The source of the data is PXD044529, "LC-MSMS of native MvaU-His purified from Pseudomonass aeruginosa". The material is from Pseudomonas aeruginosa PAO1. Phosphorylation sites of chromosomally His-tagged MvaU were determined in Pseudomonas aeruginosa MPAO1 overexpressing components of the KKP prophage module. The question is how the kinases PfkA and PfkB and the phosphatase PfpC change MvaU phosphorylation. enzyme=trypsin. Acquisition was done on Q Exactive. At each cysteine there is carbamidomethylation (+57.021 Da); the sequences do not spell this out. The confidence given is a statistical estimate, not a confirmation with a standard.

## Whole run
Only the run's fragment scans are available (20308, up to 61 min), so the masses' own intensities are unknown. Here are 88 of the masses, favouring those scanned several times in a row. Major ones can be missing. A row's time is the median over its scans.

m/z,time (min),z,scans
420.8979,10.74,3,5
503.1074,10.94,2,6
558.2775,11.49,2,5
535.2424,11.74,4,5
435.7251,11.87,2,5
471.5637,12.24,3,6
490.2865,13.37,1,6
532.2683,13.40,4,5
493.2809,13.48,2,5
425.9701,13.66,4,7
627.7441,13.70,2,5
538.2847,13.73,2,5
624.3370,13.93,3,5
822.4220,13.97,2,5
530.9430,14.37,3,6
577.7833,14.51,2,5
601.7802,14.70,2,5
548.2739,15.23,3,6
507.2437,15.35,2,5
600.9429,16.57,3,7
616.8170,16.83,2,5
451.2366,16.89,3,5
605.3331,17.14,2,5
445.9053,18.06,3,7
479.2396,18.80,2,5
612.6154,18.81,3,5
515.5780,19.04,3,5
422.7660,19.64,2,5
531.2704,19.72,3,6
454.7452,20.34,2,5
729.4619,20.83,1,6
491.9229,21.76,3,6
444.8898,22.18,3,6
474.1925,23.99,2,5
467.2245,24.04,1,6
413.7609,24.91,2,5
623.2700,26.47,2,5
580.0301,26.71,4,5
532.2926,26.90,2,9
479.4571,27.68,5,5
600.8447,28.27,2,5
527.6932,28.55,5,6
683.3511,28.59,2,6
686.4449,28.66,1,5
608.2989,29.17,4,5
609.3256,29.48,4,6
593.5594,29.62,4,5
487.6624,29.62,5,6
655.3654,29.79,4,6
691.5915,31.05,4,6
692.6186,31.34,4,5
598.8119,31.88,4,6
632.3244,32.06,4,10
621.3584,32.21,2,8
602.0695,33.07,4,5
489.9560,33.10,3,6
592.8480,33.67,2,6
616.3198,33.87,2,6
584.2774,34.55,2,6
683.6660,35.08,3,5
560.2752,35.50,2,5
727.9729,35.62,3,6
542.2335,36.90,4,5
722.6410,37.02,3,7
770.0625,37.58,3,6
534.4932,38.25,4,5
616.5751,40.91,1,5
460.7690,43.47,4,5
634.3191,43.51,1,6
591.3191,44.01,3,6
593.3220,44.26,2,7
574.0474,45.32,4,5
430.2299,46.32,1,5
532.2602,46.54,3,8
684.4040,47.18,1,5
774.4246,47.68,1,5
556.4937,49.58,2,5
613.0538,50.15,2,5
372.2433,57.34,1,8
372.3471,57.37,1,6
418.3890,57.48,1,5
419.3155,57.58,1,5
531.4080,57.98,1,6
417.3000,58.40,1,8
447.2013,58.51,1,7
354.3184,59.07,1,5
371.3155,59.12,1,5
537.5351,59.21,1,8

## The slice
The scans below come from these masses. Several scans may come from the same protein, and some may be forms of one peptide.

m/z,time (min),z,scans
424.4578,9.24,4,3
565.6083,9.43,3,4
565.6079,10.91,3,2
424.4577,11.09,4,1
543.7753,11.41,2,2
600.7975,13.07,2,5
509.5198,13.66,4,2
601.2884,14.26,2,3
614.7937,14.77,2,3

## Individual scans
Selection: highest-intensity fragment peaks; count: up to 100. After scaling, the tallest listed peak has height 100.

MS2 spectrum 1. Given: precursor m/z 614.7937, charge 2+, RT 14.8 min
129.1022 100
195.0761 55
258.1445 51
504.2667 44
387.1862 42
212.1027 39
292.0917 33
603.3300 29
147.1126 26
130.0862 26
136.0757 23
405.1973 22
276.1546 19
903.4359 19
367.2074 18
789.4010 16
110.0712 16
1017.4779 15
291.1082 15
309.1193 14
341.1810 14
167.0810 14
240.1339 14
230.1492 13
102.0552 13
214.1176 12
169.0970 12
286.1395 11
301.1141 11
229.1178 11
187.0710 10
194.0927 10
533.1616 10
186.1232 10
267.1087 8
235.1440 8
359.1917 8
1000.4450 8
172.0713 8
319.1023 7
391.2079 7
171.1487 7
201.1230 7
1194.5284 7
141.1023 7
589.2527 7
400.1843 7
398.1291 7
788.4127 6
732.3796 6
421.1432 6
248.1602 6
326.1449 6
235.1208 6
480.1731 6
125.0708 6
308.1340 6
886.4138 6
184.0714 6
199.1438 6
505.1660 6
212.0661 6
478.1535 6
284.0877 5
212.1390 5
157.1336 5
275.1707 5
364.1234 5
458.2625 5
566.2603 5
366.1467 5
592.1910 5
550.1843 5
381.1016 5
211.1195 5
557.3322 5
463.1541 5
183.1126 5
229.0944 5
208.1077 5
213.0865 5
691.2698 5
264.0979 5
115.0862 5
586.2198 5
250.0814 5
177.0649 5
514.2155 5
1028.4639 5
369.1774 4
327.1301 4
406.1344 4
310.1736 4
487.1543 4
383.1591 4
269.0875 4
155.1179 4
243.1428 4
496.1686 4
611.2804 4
Assignments: y1 at 147.1126, y2 at 276.1546, y3 at 405.1973, y4 at 504.2667, y5 at 603.3300, y6 at 732.3796, y7 at 789.4010, y8 at 903.4359, y9 at 1017.4779, b2 at 212.1027, b3 at 326.1449, y1-H2O at 129.1022, y1-NH3 at 130.0862, y2-H2O at 258.1445, y3-H2O at 387.1862, y8-NH3 at 886.4138, y9-NH3 at 1000.4450, b2-H2O at 194.0927, b2-NH3 at 195.0761, b3-H2O at 308.1340, b3-NH3 at 309.1193, int(GEV) at 286.1395, int(NGE) at 301.1141, int(NGEV) at 400.1843, int(PNNGEV) at 611.2804, imm(E) at 102.0552
Suggested sequence: NPNNGEVVET[Formyl]K [fairly confident]
Protein: MvaT DNA-binding domain-containing protein (PA2667, Q9I0H1)

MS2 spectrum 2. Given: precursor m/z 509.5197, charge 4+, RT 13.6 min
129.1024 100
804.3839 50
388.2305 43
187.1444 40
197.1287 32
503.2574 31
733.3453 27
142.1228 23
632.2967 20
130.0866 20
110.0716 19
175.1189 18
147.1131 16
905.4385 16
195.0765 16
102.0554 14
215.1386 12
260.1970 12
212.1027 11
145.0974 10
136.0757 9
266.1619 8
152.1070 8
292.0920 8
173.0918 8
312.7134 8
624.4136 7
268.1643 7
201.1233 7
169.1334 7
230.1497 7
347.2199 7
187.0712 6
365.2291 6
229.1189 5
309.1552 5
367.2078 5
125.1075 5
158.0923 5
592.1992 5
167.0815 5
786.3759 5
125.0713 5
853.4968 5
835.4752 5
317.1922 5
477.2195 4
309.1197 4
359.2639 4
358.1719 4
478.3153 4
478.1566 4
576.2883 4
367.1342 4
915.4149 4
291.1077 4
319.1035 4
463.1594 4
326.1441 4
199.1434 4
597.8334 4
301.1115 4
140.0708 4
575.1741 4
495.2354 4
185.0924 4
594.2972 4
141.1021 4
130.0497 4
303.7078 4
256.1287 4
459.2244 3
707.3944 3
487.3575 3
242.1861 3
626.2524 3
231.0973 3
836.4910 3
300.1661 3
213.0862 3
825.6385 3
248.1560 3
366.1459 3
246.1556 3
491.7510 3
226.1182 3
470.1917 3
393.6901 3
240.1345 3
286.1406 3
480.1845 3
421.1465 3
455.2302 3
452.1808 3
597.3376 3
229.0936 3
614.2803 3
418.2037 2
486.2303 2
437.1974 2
Against scan 1, this peptide measures about 806.48 Da heavier. The peaks in common include scan 1's b2, b3 and y1.
Assignments: y1 at 147.1131, y2 at 260.1970, y3 at 359.2639, y4 at 487.3575, y5 at 624.4136, y5^2 at 312.7134, y7^3 at 266.1619, y8 at 853.4968, b2 at 212.1027, b3 at 326.1441, b6 at 626.2524, y1-H2O at 129.1024, y1-NH3 at 130.0866, y2-H2O at 242.1861, y11-H2O^2 at 597.3376, y11-NH3^2 at 597.8334, b2-NH3 at 195.0765, b3-NH3 at 309.1197, b5-NH3 at 480.1845, imm(E) at 102.0554, imm(H) at 110.0716
Suggested sequence: NPNNGEVVETKGGN[Deamidated]HKVLK [fairly confident]
Protein: MvaT DNA-binding domain-containing protein (PA2667, Q9I0H1)

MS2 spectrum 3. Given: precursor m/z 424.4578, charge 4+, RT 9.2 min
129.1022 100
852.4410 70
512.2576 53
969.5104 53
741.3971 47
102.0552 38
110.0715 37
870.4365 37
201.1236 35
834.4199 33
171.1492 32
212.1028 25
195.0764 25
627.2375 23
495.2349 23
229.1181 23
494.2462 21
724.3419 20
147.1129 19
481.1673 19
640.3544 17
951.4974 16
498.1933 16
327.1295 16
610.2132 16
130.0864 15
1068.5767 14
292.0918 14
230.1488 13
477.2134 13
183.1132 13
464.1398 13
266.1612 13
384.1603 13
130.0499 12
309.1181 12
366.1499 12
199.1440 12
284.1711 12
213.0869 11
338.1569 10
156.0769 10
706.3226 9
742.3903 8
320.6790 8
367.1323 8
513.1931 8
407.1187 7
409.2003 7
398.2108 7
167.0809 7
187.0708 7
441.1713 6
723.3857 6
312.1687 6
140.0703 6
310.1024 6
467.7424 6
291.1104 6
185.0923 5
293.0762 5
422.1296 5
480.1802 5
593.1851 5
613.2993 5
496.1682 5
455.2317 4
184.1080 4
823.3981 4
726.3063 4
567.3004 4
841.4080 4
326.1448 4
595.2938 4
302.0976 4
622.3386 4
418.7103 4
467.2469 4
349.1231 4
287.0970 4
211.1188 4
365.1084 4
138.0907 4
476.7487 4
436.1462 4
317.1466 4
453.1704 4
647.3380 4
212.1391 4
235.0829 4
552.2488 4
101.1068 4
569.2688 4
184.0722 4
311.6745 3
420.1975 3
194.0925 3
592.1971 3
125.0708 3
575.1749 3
Against scan 2, the neutral mass is about 340.25 Da lighter. Shared peaks include that scan's b2, b3 and y1. Shifted by that mass: scan 2's y5 to 284.1711 (y2 here).
Assignments: y1 at 147.1129, y2 at 284.1711, y3 at 398.2108, y4 at 455.2317, y5 at 512.2576, y6 at 640.3544, y6^2 at 320.6790, y7 at 741.3971, y8 at 870.4365, y9 at 969.5104, y10 at 1068.5767, y14^3 at 495.2349, b2 at 212.1028, b3 at 326.1448, b4 at 441.1713, b5 at 498.1933, b6 at 627.2375, b7 at 726.3063, b14^2 at 706.3226, y1-H2O at 129.1022, y1-NH3 at 130.0864, y2-H2O at 266.1612, y6-NH3^2 at 312.1687, y7-H2O at 723.3857, y8-H2O at 852.4410, y9-H2O at 951.4974, y9-NH3^2 at 476.7487, b2-H2O at 194.0925, b2-NH3 at 195.0764, b3-NH3 at 309.1181, b5-H2O at 480.1802, b5-NH3 at 481.1673, b6-NH3 at 610.2132, a2 at 184.1080, precursor-NH3^4 at 420.1975, int(VV-CO) at 171.1492, int(GE) at 187.0708, int(VV) at 199.1440, int(EV-CO) at 201.1236, int(TK-H2O) at 212.1391, int(EV) at 229.1181, int(TK) at 230.1488, int(NN[Deamidated]G) at 287.0970, int(N[Deamidated]GE) at 302.0976, int(PNN[Deamidated]) at 327.1295, int(GGNH) at 366.1499, int(PNN[Deamidated]GE) at 513.1931, imm(K) at 101.1068, imm(E) at 102.0552, imm(H) at 110.0715
Suggested sequence: NPNN[Deamidated]GEVVETKGGNHK [leaning]; else NPN[Deamidated]NGEVVETKGGNHK [doubtful]
These differ only in where the modification sits.
Protein: MvaT DNA-binding domain-containing protein (PA2667, Q9I0H1)

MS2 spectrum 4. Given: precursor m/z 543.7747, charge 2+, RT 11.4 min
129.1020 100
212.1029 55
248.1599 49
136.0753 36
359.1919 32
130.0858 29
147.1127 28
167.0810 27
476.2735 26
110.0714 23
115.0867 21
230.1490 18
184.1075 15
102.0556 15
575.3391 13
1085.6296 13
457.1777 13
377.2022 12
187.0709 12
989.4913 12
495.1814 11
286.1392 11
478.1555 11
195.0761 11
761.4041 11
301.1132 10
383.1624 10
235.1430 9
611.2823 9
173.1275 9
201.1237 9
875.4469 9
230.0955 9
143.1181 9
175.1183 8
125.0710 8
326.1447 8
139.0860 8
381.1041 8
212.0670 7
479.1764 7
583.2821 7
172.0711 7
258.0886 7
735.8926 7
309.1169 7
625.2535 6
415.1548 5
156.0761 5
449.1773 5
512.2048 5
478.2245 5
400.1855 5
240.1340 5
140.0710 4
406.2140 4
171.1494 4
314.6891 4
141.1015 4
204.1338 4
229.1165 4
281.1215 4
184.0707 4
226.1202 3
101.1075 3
Compared with scan 1, the neutral mass is about 142.04 Da lighter. Shared peaks include that scan's y1. Moved by the same mass: scan 1's y8 to 761.4041 (y7 here), y9 to 875.4469 (y8 here).
Assignments: y1 at 147.1127, y2 at 248.1599, y3 at 377.2022, y4 at 476.2735, y5 at 575.3391, y7 at 761.4041, y8 at 875.4469, y9 at 989.4913, b2 at 212.1029, b3 at 326.1447, b4 at 383.1624, b5 at 512.2048, b6 at 611.2823, y1-H2O at 129.1020, y1-NH3 at 130.0858, y2-H2O at 230.1490, y3-H2O at 359.1919, b2-NH3 at 195.0761, b3-NH3 at 309.1169, b5-NH3 at 495.1814, a2 at 184.1075, a6 at 583.2821, int(NG) at 172.0711, int(GE) at 187.0709, int(EV-CO) at 201.1237, int(EV) at 229.1165, int(GEV) at 286.1392, int(NGE) at 301.1132, int(NGEV) at 400.1855, int(NNGE) at 415.1548, imm(K) at 101.1075, imm(E) at 102.0556
Suggested sequence: PNNGEVVETK [confident]
Protein: MvaT DNA-binding domain-containing protein (PA2667, Q9I0H1)

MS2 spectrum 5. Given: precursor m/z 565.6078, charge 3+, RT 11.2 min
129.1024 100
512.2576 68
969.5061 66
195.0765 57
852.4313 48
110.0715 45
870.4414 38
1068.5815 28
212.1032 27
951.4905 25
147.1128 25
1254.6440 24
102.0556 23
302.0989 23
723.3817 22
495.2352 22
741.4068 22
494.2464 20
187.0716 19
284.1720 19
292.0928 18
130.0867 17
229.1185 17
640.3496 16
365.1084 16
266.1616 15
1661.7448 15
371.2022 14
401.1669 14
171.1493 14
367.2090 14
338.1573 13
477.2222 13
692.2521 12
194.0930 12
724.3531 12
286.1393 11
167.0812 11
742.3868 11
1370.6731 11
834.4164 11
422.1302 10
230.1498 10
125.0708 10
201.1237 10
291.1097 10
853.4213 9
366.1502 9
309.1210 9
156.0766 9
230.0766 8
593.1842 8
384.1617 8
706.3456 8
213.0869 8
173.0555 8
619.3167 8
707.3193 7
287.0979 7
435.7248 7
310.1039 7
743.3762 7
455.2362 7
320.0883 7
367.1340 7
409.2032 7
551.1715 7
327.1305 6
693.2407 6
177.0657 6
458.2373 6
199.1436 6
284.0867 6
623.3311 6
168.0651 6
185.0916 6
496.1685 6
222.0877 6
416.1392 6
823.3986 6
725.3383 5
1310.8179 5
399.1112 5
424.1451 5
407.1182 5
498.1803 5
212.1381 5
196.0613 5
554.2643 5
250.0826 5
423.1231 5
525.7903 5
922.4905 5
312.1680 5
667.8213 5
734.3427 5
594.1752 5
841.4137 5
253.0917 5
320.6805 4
Against scan 2, this peptide measures about 340.25 Da lighter. Recurring here: scan 2's b2 and y1. Moved by the same mass: scan 2's y5 to 284.1720 (y2 here).
Assignments: y1 at 147.1128, y2 at 284.1720, y4 at 455.2362, y5 at 512.2576, y6 at 640.3496, y6^2 at 320.6805, y7 at 741.4068, y7^2 at 371.2022, y8 at 870.4414, y8^2 at 435.7248, y9 at 969.5061, y10 at 1068.5815, y12 at 1254.6440, b2 at 212.1032, b3 at 327.1305, y1-H2O at 129.1024, y1-NH3 at 130.0867, y2-H2O at 266.1616, y5-NH3 at 495.2352, y6-NH3 at 623.3311, y6-NH3^2 at 312.1680, y7-H2O at 723.3817, y8-H2O at 852.4313, y8-NH3 at 853.4213, y10-H2O^2 at 525.7903, y12-NH3^2 at 619.3167, b2-H2O at 194.0930, b2-NH3 at 195.0765, b3-H2O at 309.1210, b3-NH3 at 310.1039, b4-NH3 at 424.1451, int(VV-CO) at 171.1493, int(PN[Deamidated]-CO) at 185.0916, int(GE) at 187.0716, int(VV) at 199.1436, int(EV-CO) at 201.1237, int(TK-H2O) at 212.1381, int(PN[Deamidated]) at 213.0869, int(EV) at 229.1185, int(N[Deamidated]N) at 230.0766, int(TK) at 230.1498, int(GEV) at 286.1393, int(N[Deamidated]NG) at 287.0979, int(GGNH) at 366.1502, int(N[Deamidated]NGE) at 416.1392, imm(E) at 102.0556, imm(H) at 110.0715
Suggested sequence: NPN[Deamidated]NGEVVETKGGNHK [tentative]; else NPNN[Deamidated]GEVVETKGGNHK [doubtful]; else N[Deamidated]PNNGEVVETKGGNHK [doubtful]
Protein: MvaT DNA-binding domain-containing protein (PA2667, Q9I0H1)

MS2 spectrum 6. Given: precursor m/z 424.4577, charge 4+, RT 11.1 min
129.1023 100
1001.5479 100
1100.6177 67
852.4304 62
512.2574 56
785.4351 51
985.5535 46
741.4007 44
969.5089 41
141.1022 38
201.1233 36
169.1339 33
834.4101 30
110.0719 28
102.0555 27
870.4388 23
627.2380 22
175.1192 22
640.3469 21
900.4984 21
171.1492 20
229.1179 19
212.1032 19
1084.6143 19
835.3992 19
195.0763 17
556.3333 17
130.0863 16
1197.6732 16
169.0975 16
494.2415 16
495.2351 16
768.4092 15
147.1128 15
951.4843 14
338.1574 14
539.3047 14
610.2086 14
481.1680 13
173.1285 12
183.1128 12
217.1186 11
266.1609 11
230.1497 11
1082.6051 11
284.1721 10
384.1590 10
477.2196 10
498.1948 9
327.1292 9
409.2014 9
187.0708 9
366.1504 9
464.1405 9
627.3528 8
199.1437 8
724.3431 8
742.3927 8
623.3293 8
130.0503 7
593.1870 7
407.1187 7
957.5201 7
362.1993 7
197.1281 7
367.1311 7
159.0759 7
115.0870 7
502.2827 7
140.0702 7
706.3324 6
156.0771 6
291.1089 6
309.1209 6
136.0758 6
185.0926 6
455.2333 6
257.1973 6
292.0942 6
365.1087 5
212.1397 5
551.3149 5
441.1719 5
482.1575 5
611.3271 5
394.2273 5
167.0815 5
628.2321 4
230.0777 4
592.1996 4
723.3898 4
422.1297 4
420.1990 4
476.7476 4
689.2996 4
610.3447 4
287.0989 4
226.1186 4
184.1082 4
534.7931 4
Against scan 2, this peptide measures about 340.25 Da lighter. Recurring here: scan 2's b2 and y1. Moved by the same mass: that scan's y5 to 284.1721 (y2 here).
Assignments: y1 at 147.1128, y2 at 284.1721, y4 at 455.2333, y5 at 512.2574, y6 at 640.3469, y7 at 741.4007, y8 at 870.4388, y9 at 969.5089, y10^2 at 534.7931, b2 at 212.1032, b3 at 327.1292, b4 at 441.1719, b5 at 498.1948, b6 at 627.2380, b14^2 at 706.3324, y1-H2O at 129.1023, y1-NH3 at 130.0863, y2-H2O at 266.1609, y6-NH3 at 623.3293, y7-H2O at 723.3898, y7-H2O^2 at 362.1993, y8-H2O at 852.4304, y9-NH3^2 at 476.7476, b2-NH3 at 195.0763, b3-H2O at 309.1209, b5-NH3 at 481.1680, b6-NH3 at 610.2086, a2 at 184.1082, precursor-NH3^4 at 420.1990, int(N[Deamidated]NG) at 287.0989, int(GGNH) at 366.1504, imm(E) at 102.0555, imm(H) at 110.0719
Suggested sequence: NPN[Deamidated]NGEVVETKGGNHK [tentative]; else NPNN[Deamidated]GEVVETKGGNHK [tentative]
These differ only in where the modification sits.
Protein: MvaT DNA-binding domain-containing protein (PA2667, Q9I0H1)

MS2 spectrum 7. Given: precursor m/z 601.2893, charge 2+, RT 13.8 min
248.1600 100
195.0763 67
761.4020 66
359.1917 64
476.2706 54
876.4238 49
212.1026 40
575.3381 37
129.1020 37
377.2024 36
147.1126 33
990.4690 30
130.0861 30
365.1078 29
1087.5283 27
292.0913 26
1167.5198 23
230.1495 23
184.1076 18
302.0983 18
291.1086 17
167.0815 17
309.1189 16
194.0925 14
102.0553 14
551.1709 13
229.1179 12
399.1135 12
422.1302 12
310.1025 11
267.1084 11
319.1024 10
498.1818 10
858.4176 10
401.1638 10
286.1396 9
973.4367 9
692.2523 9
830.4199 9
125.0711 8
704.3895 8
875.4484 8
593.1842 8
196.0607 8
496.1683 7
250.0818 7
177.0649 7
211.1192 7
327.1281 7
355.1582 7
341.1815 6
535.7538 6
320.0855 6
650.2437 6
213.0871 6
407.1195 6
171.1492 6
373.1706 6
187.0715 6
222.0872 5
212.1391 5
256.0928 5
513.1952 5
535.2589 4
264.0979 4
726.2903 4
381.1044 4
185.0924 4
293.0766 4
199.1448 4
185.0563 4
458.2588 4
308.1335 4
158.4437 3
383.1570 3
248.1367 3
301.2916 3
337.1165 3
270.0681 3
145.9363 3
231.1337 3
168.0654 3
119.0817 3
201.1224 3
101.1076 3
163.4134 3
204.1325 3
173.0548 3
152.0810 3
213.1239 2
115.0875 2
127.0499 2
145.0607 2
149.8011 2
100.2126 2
Against scan 1, the neutral mass is about 27.01 Da lighter. Shared peaks include that scan's b2 and y1. Moved by the same mass: scan 1's y8 to 876.4238, y9 to 990.4690.
Assignments: y1 at 147.1126, y2 at 248.1600, y3 at 377.2024, y4 at 476.2706, y5 at 575.3381, y7 at 761.4020, y8 at 876.4238, y9 at 990.4690, y10 at 1087.5283, b2 at 212.1026, y1-H2O at 129.1020, y1-NH3 at 130.0861, y2-H2O at 230.1495, y2-NH3 at 231.1337, y3-H2O at 359.1917, y4-H2O at 458.2588, y8-H2O at 858.4176, y9-NH3 at 973.4367, y10-H2O^2 at 535.2589, y10-NH3^2 at 535.7538, b2-H2O at 194.0925, b2-NH3 at 195.0763, b3-H2O at 308.1335, b3-NH3 at 309.1189, a2 at 184.1076, int(N[Deamidated]G-CO) at 145.0607, int(VV-CO) at 171.1492, int(N[Deamidated]G) at 173.0548, int(GE) at 187.0715, int(VV) at 199.1448, int(EV-CO) at 201.1224, int(EV) at 229.1179, int(GEV) at 286.1396, int(N[Deamidated]GE) at 302.0983, int(PNN[Deamidated]) at 327.1281, int(N[Deamidated]GEV) at 401.1638, int(PNN[Deamidated]GE) at 513.1952, imm(K) at 101.1076, imm(E) at 102.0553
Suggested sequence: NPNN[Deamidated]GEVVETK [leaning]; else NPN[Deamidated]NGEVVETK [doubtful]
These differ only in where the modification sits.
Protein: MvaT DNA-binding domain-containing protein (PA2667, Q9I0H1)

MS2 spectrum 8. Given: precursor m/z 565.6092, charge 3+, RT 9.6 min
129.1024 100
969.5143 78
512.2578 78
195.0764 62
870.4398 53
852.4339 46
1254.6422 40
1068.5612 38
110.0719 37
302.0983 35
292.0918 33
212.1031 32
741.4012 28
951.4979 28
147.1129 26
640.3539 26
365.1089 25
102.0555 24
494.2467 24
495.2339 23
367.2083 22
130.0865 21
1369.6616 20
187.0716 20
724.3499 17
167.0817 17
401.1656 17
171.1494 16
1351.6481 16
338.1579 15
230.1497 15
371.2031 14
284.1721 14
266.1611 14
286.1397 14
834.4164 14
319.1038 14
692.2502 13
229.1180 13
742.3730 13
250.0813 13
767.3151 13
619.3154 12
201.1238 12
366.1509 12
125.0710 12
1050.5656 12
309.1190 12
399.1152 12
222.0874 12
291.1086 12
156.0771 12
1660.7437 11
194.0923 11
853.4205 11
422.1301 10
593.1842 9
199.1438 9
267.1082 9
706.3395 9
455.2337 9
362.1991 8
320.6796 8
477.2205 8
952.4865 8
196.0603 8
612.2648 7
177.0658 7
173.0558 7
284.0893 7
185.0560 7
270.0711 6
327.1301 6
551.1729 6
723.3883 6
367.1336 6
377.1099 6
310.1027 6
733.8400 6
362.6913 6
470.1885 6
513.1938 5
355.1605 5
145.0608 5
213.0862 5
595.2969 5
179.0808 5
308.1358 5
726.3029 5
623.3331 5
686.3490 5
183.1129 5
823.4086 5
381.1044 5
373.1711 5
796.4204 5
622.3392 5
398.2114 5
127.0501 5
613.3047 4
Relative to scan 2, this peptide measures about 340.24 Da lighter. Recurring here: scan 2's b2 and y1. Moved by the same mass: that scan's y5 to 284.1721 (y2 here).
Assignments: y1 at 147.1129, y2 at 284.1721, y3 at 398.2114, y4 at 455.2337, y5 at 512.2578, y6 at 640.3539, y6^2 at 320.6796, y7 at 741.4012, y7^2 at 371.2031, y8 at 870.4398, y9 at 969.5143, y12 at 1254.6422, b2 at 212.1031, b3 at 327.1301, b7 at 726.3029, y1-H2O at 129.1024, y1-NH3 at 130.0865, y2-H2O at 266.1611, y5-NH3 at 495.2339, y6-NH3 at 623.3331, y7-H2O at 723.3883, y7-H2O^2 at 362.1991, y7-NH3^2 at 362.6913, y8-H2O at 852.4339, y8-NH3 at 853.4205, y9-H2O at 951.4979, y9-NH3 at 952.4865, y10-H2O at 1050.5656, y12-NH3^2 at 619.3154, y13-NH3 at 1351.6481, y14-NH3^2 at 733.8400, b2-H2O at 194.0923, b2-NH3 at 195.0764, b3-H2O at 309.1190, b3-NH3 at 310.1027, int(VV-CO) at 171.1494, int(GE) at 187.0716, int(VV) at 199.1438, int(EV-CO) at 201.1238, int(PN[Deamidated]) at 213.0862, int(EV) at 229.1180, int(TK) at 230.1497, int(GEV) at 286.1397, int(GGNH) at 366.1509, int(PN[Deamidated]NGE) at 513.1938, int(PN[Deamidated]NGEV) at 612.2648, imm(E) at 102.0555, imm(H) at 110.0719
Suggested sequence: NPN[Deamidated]NGEVVETKGGNHK [tentative]; else NPNN[Deamidated]GEVVETKGGNHK [doubtful]
These differ only in where the modification sits.
Protein: MvaT DNA-binding domain-containing protein (PA2667, Q9I0H1)

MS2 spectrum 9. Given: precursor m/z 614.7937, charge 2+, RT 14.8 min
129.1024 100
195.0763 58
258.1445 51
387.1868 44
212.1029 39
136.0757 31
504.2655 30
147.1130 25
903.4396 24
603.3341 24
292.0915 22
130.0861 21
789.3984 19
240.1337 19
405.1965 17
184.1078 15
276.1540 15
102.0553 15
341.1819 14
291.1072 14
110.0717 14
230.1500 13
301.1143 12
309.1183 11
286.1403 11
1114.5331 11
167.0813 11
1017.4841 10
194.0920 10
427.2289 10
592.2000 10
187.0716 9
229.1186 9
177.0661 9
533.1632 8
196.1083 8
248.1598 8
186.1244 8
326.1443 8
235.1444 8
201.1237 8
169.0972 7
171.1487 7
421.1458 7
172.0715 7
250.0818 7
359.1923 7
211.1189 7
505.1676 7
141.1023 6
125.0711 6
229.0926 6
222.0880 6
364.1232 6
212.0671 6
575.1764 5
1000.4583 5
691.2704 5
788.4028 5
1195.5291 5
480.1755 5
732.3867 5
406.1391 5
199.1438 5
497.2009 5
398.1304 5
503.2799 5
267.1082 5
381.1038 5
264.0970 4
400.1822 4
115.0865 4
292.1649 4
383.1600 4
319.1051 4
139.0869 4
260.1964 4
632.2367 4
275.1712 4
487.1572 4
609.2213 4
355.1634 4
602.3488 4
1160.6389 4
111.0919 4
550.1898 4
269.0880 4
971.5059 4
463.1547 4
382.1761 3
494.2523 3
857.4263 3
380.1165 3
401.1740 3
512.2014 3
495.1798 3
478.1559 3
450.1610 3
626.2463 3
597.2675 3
Same precursor as scan 1 and at about the same time. Shared peaks include scan 1's y1, y2, y3, y4, y5, y7, y8 and y9.
Assignments: y1 at 147.1130, y2 at 276.1540, y3 at 405.1965, y4 at 504.2655, y5 at 603.3341, y7 at 789.3984, y8 at 903.4396, y9 at 1017.4841, y10 at 1114.5331, b2 at 212.1029, b3 at 326.1443, b6 at 626.2463, y1-H2O at 129.1024, y1-NH3 at 130.0861, y2-H2O at 258.1445, y3-H2O at 387.1868, y9-NH3 at 1000.4583, b2-H2O at 194.0920, b2-NH3 at 195.0763, b3-NH3 at 309.1183, b6-NH3 at 609.2213, a2 at 184.1078, int(VV-CO) at 171.1487, int(NG) at 172.0715, int(GE) at 187.0716, int(VV) at 199.1438, int(EV-CO) at 201.1237, int(NN) at 229.0926, int(EV) at 229.1186, int(GEV) at 286.1403, int(NGE) at 301.1143, int(NGEV) at 400.1822, imm(E) at 102.0553
Suggested sequence: NPNNGEVVET[Formyl]K [fairly confident]
Protein: MvaT DNA-binding domain-containing protein (PA2667, Q9I0H1)

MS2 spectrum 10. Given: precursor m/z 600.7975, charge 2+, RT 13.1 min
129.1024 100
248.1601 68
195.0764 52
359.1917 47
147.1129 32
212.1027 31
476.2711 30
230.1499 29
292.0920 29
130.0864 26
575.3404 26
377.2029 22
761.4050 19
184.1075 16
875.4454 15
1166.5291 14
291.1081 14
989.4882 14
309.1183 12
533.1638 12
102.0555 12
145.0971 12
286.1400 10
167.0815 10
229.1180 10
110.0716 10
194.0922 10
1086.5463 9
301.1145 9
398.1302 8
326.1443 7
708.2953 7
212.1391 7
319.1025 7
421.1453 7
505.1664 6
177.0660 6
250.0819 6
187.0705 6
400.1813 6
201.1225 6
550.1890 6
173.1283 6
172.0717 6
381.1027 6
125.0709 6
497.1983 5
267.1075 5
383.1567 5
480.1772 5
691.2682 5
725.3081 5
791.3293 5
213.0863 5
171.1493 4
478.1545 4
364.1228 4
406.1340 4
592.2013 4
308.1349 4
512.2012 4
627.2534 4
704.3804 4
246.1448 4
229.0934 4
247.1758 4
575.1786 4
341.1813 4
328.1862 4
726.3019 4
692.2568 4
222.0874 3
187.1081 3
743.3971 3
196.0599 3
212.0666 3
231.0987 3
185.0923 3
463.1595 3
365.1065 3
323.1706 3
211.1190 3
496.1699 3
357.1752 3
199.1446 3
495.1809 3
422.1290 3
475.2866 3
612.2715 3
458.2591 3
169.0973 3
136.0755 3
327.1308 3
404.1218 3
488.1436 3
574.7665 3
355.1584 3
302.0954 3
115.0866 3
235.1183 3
Relative to scan 1, the neutral mass is about 27.99 Da lighter. The peaks in common include that scan's b2, b3 and y1. Shifted by that mass: that scan's y2 to 248.1601, y3 to 377.2029, y4 to 476.2711, y5 to 575.3404, y6 to 704.3804.
Assignments: y1 at 147.1129, y2 at 248.1601, y3 at 377.2029, y4 at 476.2711, y5 at 575.3404, y6 at 704.3804, y7 at 761.4050, y8 at 875.4454, y9 at 989.4882, y10 at 1086.5463, b2 at 212.1027, b3 at 326.1443, y1-H2O at 129.1024, y1-NH3 at 130.0864, y2-H2O at 230.1499, y3-H2O at 359.1917, y4-H2O at 458.2591, y7-H2O at 743.3971, b2-H2O at 194.0922, b2-NH3 at 195.0764, b3-H2O at 308.1349, b3-NH3 at 309.1183, b5-NH3 at 480.1772, b7-NH3 at 708.2953, a2 at 184.1075, int(VV-CO) at 171.1493, int(NG) at 172.0717, int(GE) at 187.0705, int(VV) at 199.1446, int(EV-CO) at 201.1225, int(ET-H2O) at 213.0863, int(NN) at 229.0934, int(EV) at 229.1180, int(ET) at 231.0987, int(GEV) at 286.1400, int(NGE) at 301.1145, int(EVV) at 328.1862, int(NGEV) at 400.1813, imm(E) at 102.0555
Suggested sequence: NPNNGEVVETK [confident]
Protein: MvaT DNA-binding domain-containing protein (PA2667, Q9I0H1)

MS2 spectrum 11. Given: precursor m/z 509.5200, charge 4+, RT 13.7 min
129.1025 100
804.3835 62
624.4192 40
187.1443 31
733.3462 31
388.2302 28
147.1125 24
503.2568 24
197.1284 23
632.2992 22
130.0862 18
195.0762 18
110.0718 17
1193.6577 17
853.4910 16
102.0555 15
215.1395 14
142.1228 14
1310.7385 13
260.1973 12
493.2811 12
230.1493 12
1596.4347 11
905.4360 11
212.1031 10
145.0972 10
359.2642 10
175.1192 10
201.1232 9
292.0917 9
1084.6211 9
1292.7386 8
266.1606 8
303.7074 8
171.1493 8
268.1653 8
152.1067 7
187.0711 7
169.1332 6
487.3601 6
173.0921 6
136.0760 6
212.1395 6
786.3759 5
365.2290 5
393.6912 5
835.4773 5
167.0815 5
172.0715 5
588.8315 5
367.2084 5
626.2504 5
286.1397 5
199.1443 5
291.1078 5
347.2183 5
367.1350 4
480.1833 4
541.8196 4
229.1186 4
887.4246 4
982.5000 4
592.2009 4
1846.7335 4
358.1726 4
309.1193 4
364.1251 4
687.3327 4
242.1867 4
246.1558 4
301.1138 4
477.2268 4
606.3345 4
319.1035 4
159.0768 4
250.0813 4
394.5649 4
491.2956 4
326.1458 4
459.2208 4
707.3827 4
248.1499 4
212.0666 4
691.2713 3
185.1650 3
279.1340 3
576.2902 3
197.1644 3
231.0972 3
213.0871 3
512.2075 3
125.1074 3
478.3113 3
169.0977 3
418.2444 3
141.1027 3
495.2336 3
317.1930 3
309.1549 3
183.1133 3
Same precursor as scan 2 and at about the same time. Shared peaks include that scan's b6, y1, y2, y3, y4, y5, y7^3 and y8.
Assignments: y1 at 147.1125, y2 at 260.1973, y3 at 359.2642, y4 at 487.3601, y5 at 624.4192, y7^3 at 266.1606, y8 at 853.4910, y9^2 at 491.2956, y10^2 at 541.8196, y11^2 at 606.3345, y12 at 1310.7385, b2 at 212.1031, b3 at 326.1458, b6 at 626.2504, y1-H2O at 129.1025, y1-NH3 at 130.0862, y2-H2O at 242.1867, y11-H2O at 1193.6577, y12-H2O at 1292.7386, b2-NH3 at 195.0762, b3-NH3 at 309.1193, b5-NH3 at 480.1833, int(GEV) at 286.1397, int(NGE) at 301.1138, int(KGGN[Deamidated]) at 358.1726, int(HKV) at 365.2290, int(GGN[Deamidated]H) at 367.1350, int(HKVL) at 478.3113, int(PNNGE) at 512.2075, imm(E) at 102.0555, imm(H) at 110.0718
Suggested sequence: NPNNGEVVETKGGN[Deamidated]HKVLK [fairly confident]
Protein: MvaT DNA-binding domain-containing protein (PA2667, Q9I0H1)

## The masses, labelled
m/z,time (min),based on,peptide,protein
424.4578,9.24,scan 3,NPNN[Deamidated]GEVVETKGGNHK (site uncertain),MvaT DNA-binding domain-containing protein (Q9I0H1)
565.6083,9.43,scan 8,NPN[Deamidated]NGEVVETKGGNHK (site uncertain),MvaT DNA-binding domain-containing protein (Q9I0H1)
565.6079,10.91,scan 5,NPN[Deamidated]NGEVVETKGGNHK (uncertain),MvaT DNA-binding domain-containing protein (Q9I0H1)
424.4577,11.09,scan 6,NPN[Deamidated]NGEVVETKGGNHK (site uncertain),MvaT DNA-binding domain-containing protein (Q9I0H1)
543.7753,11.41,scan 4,PNNGEVVETK,MvaT DNA-binding domain-containing protein (Q9I0H1)
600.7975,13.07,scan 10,NPNNGEVVETK,MvaT DNA-binding domain-containing protein (Q9I0H1)
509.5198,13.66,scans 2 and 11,NPNNGEVVETKGGN[Deamidated]HKVLK,MvaT DNA-binding domain-containing protein (Q9I0H1)
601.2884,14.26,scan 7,NPNN[Deamidated]GEVVETK (site uncertain),MvaT DNA-binding domain-containing protein (Q9I0H1)
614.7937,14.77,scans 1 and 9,NPNNGEVVET[Formyl]K,MvaT DNA-binding domain-containing protein (Q9I0H1)

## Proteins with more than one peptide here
- Scans 1, 2, 3, 4, 5, 6, 7, 8, 9, 10 and 11: 4 peptides of MvaT DNA-binding domain-containing protein (PA2667, Q9I0H1). These scans cover residues 82-100 of its 117 residues.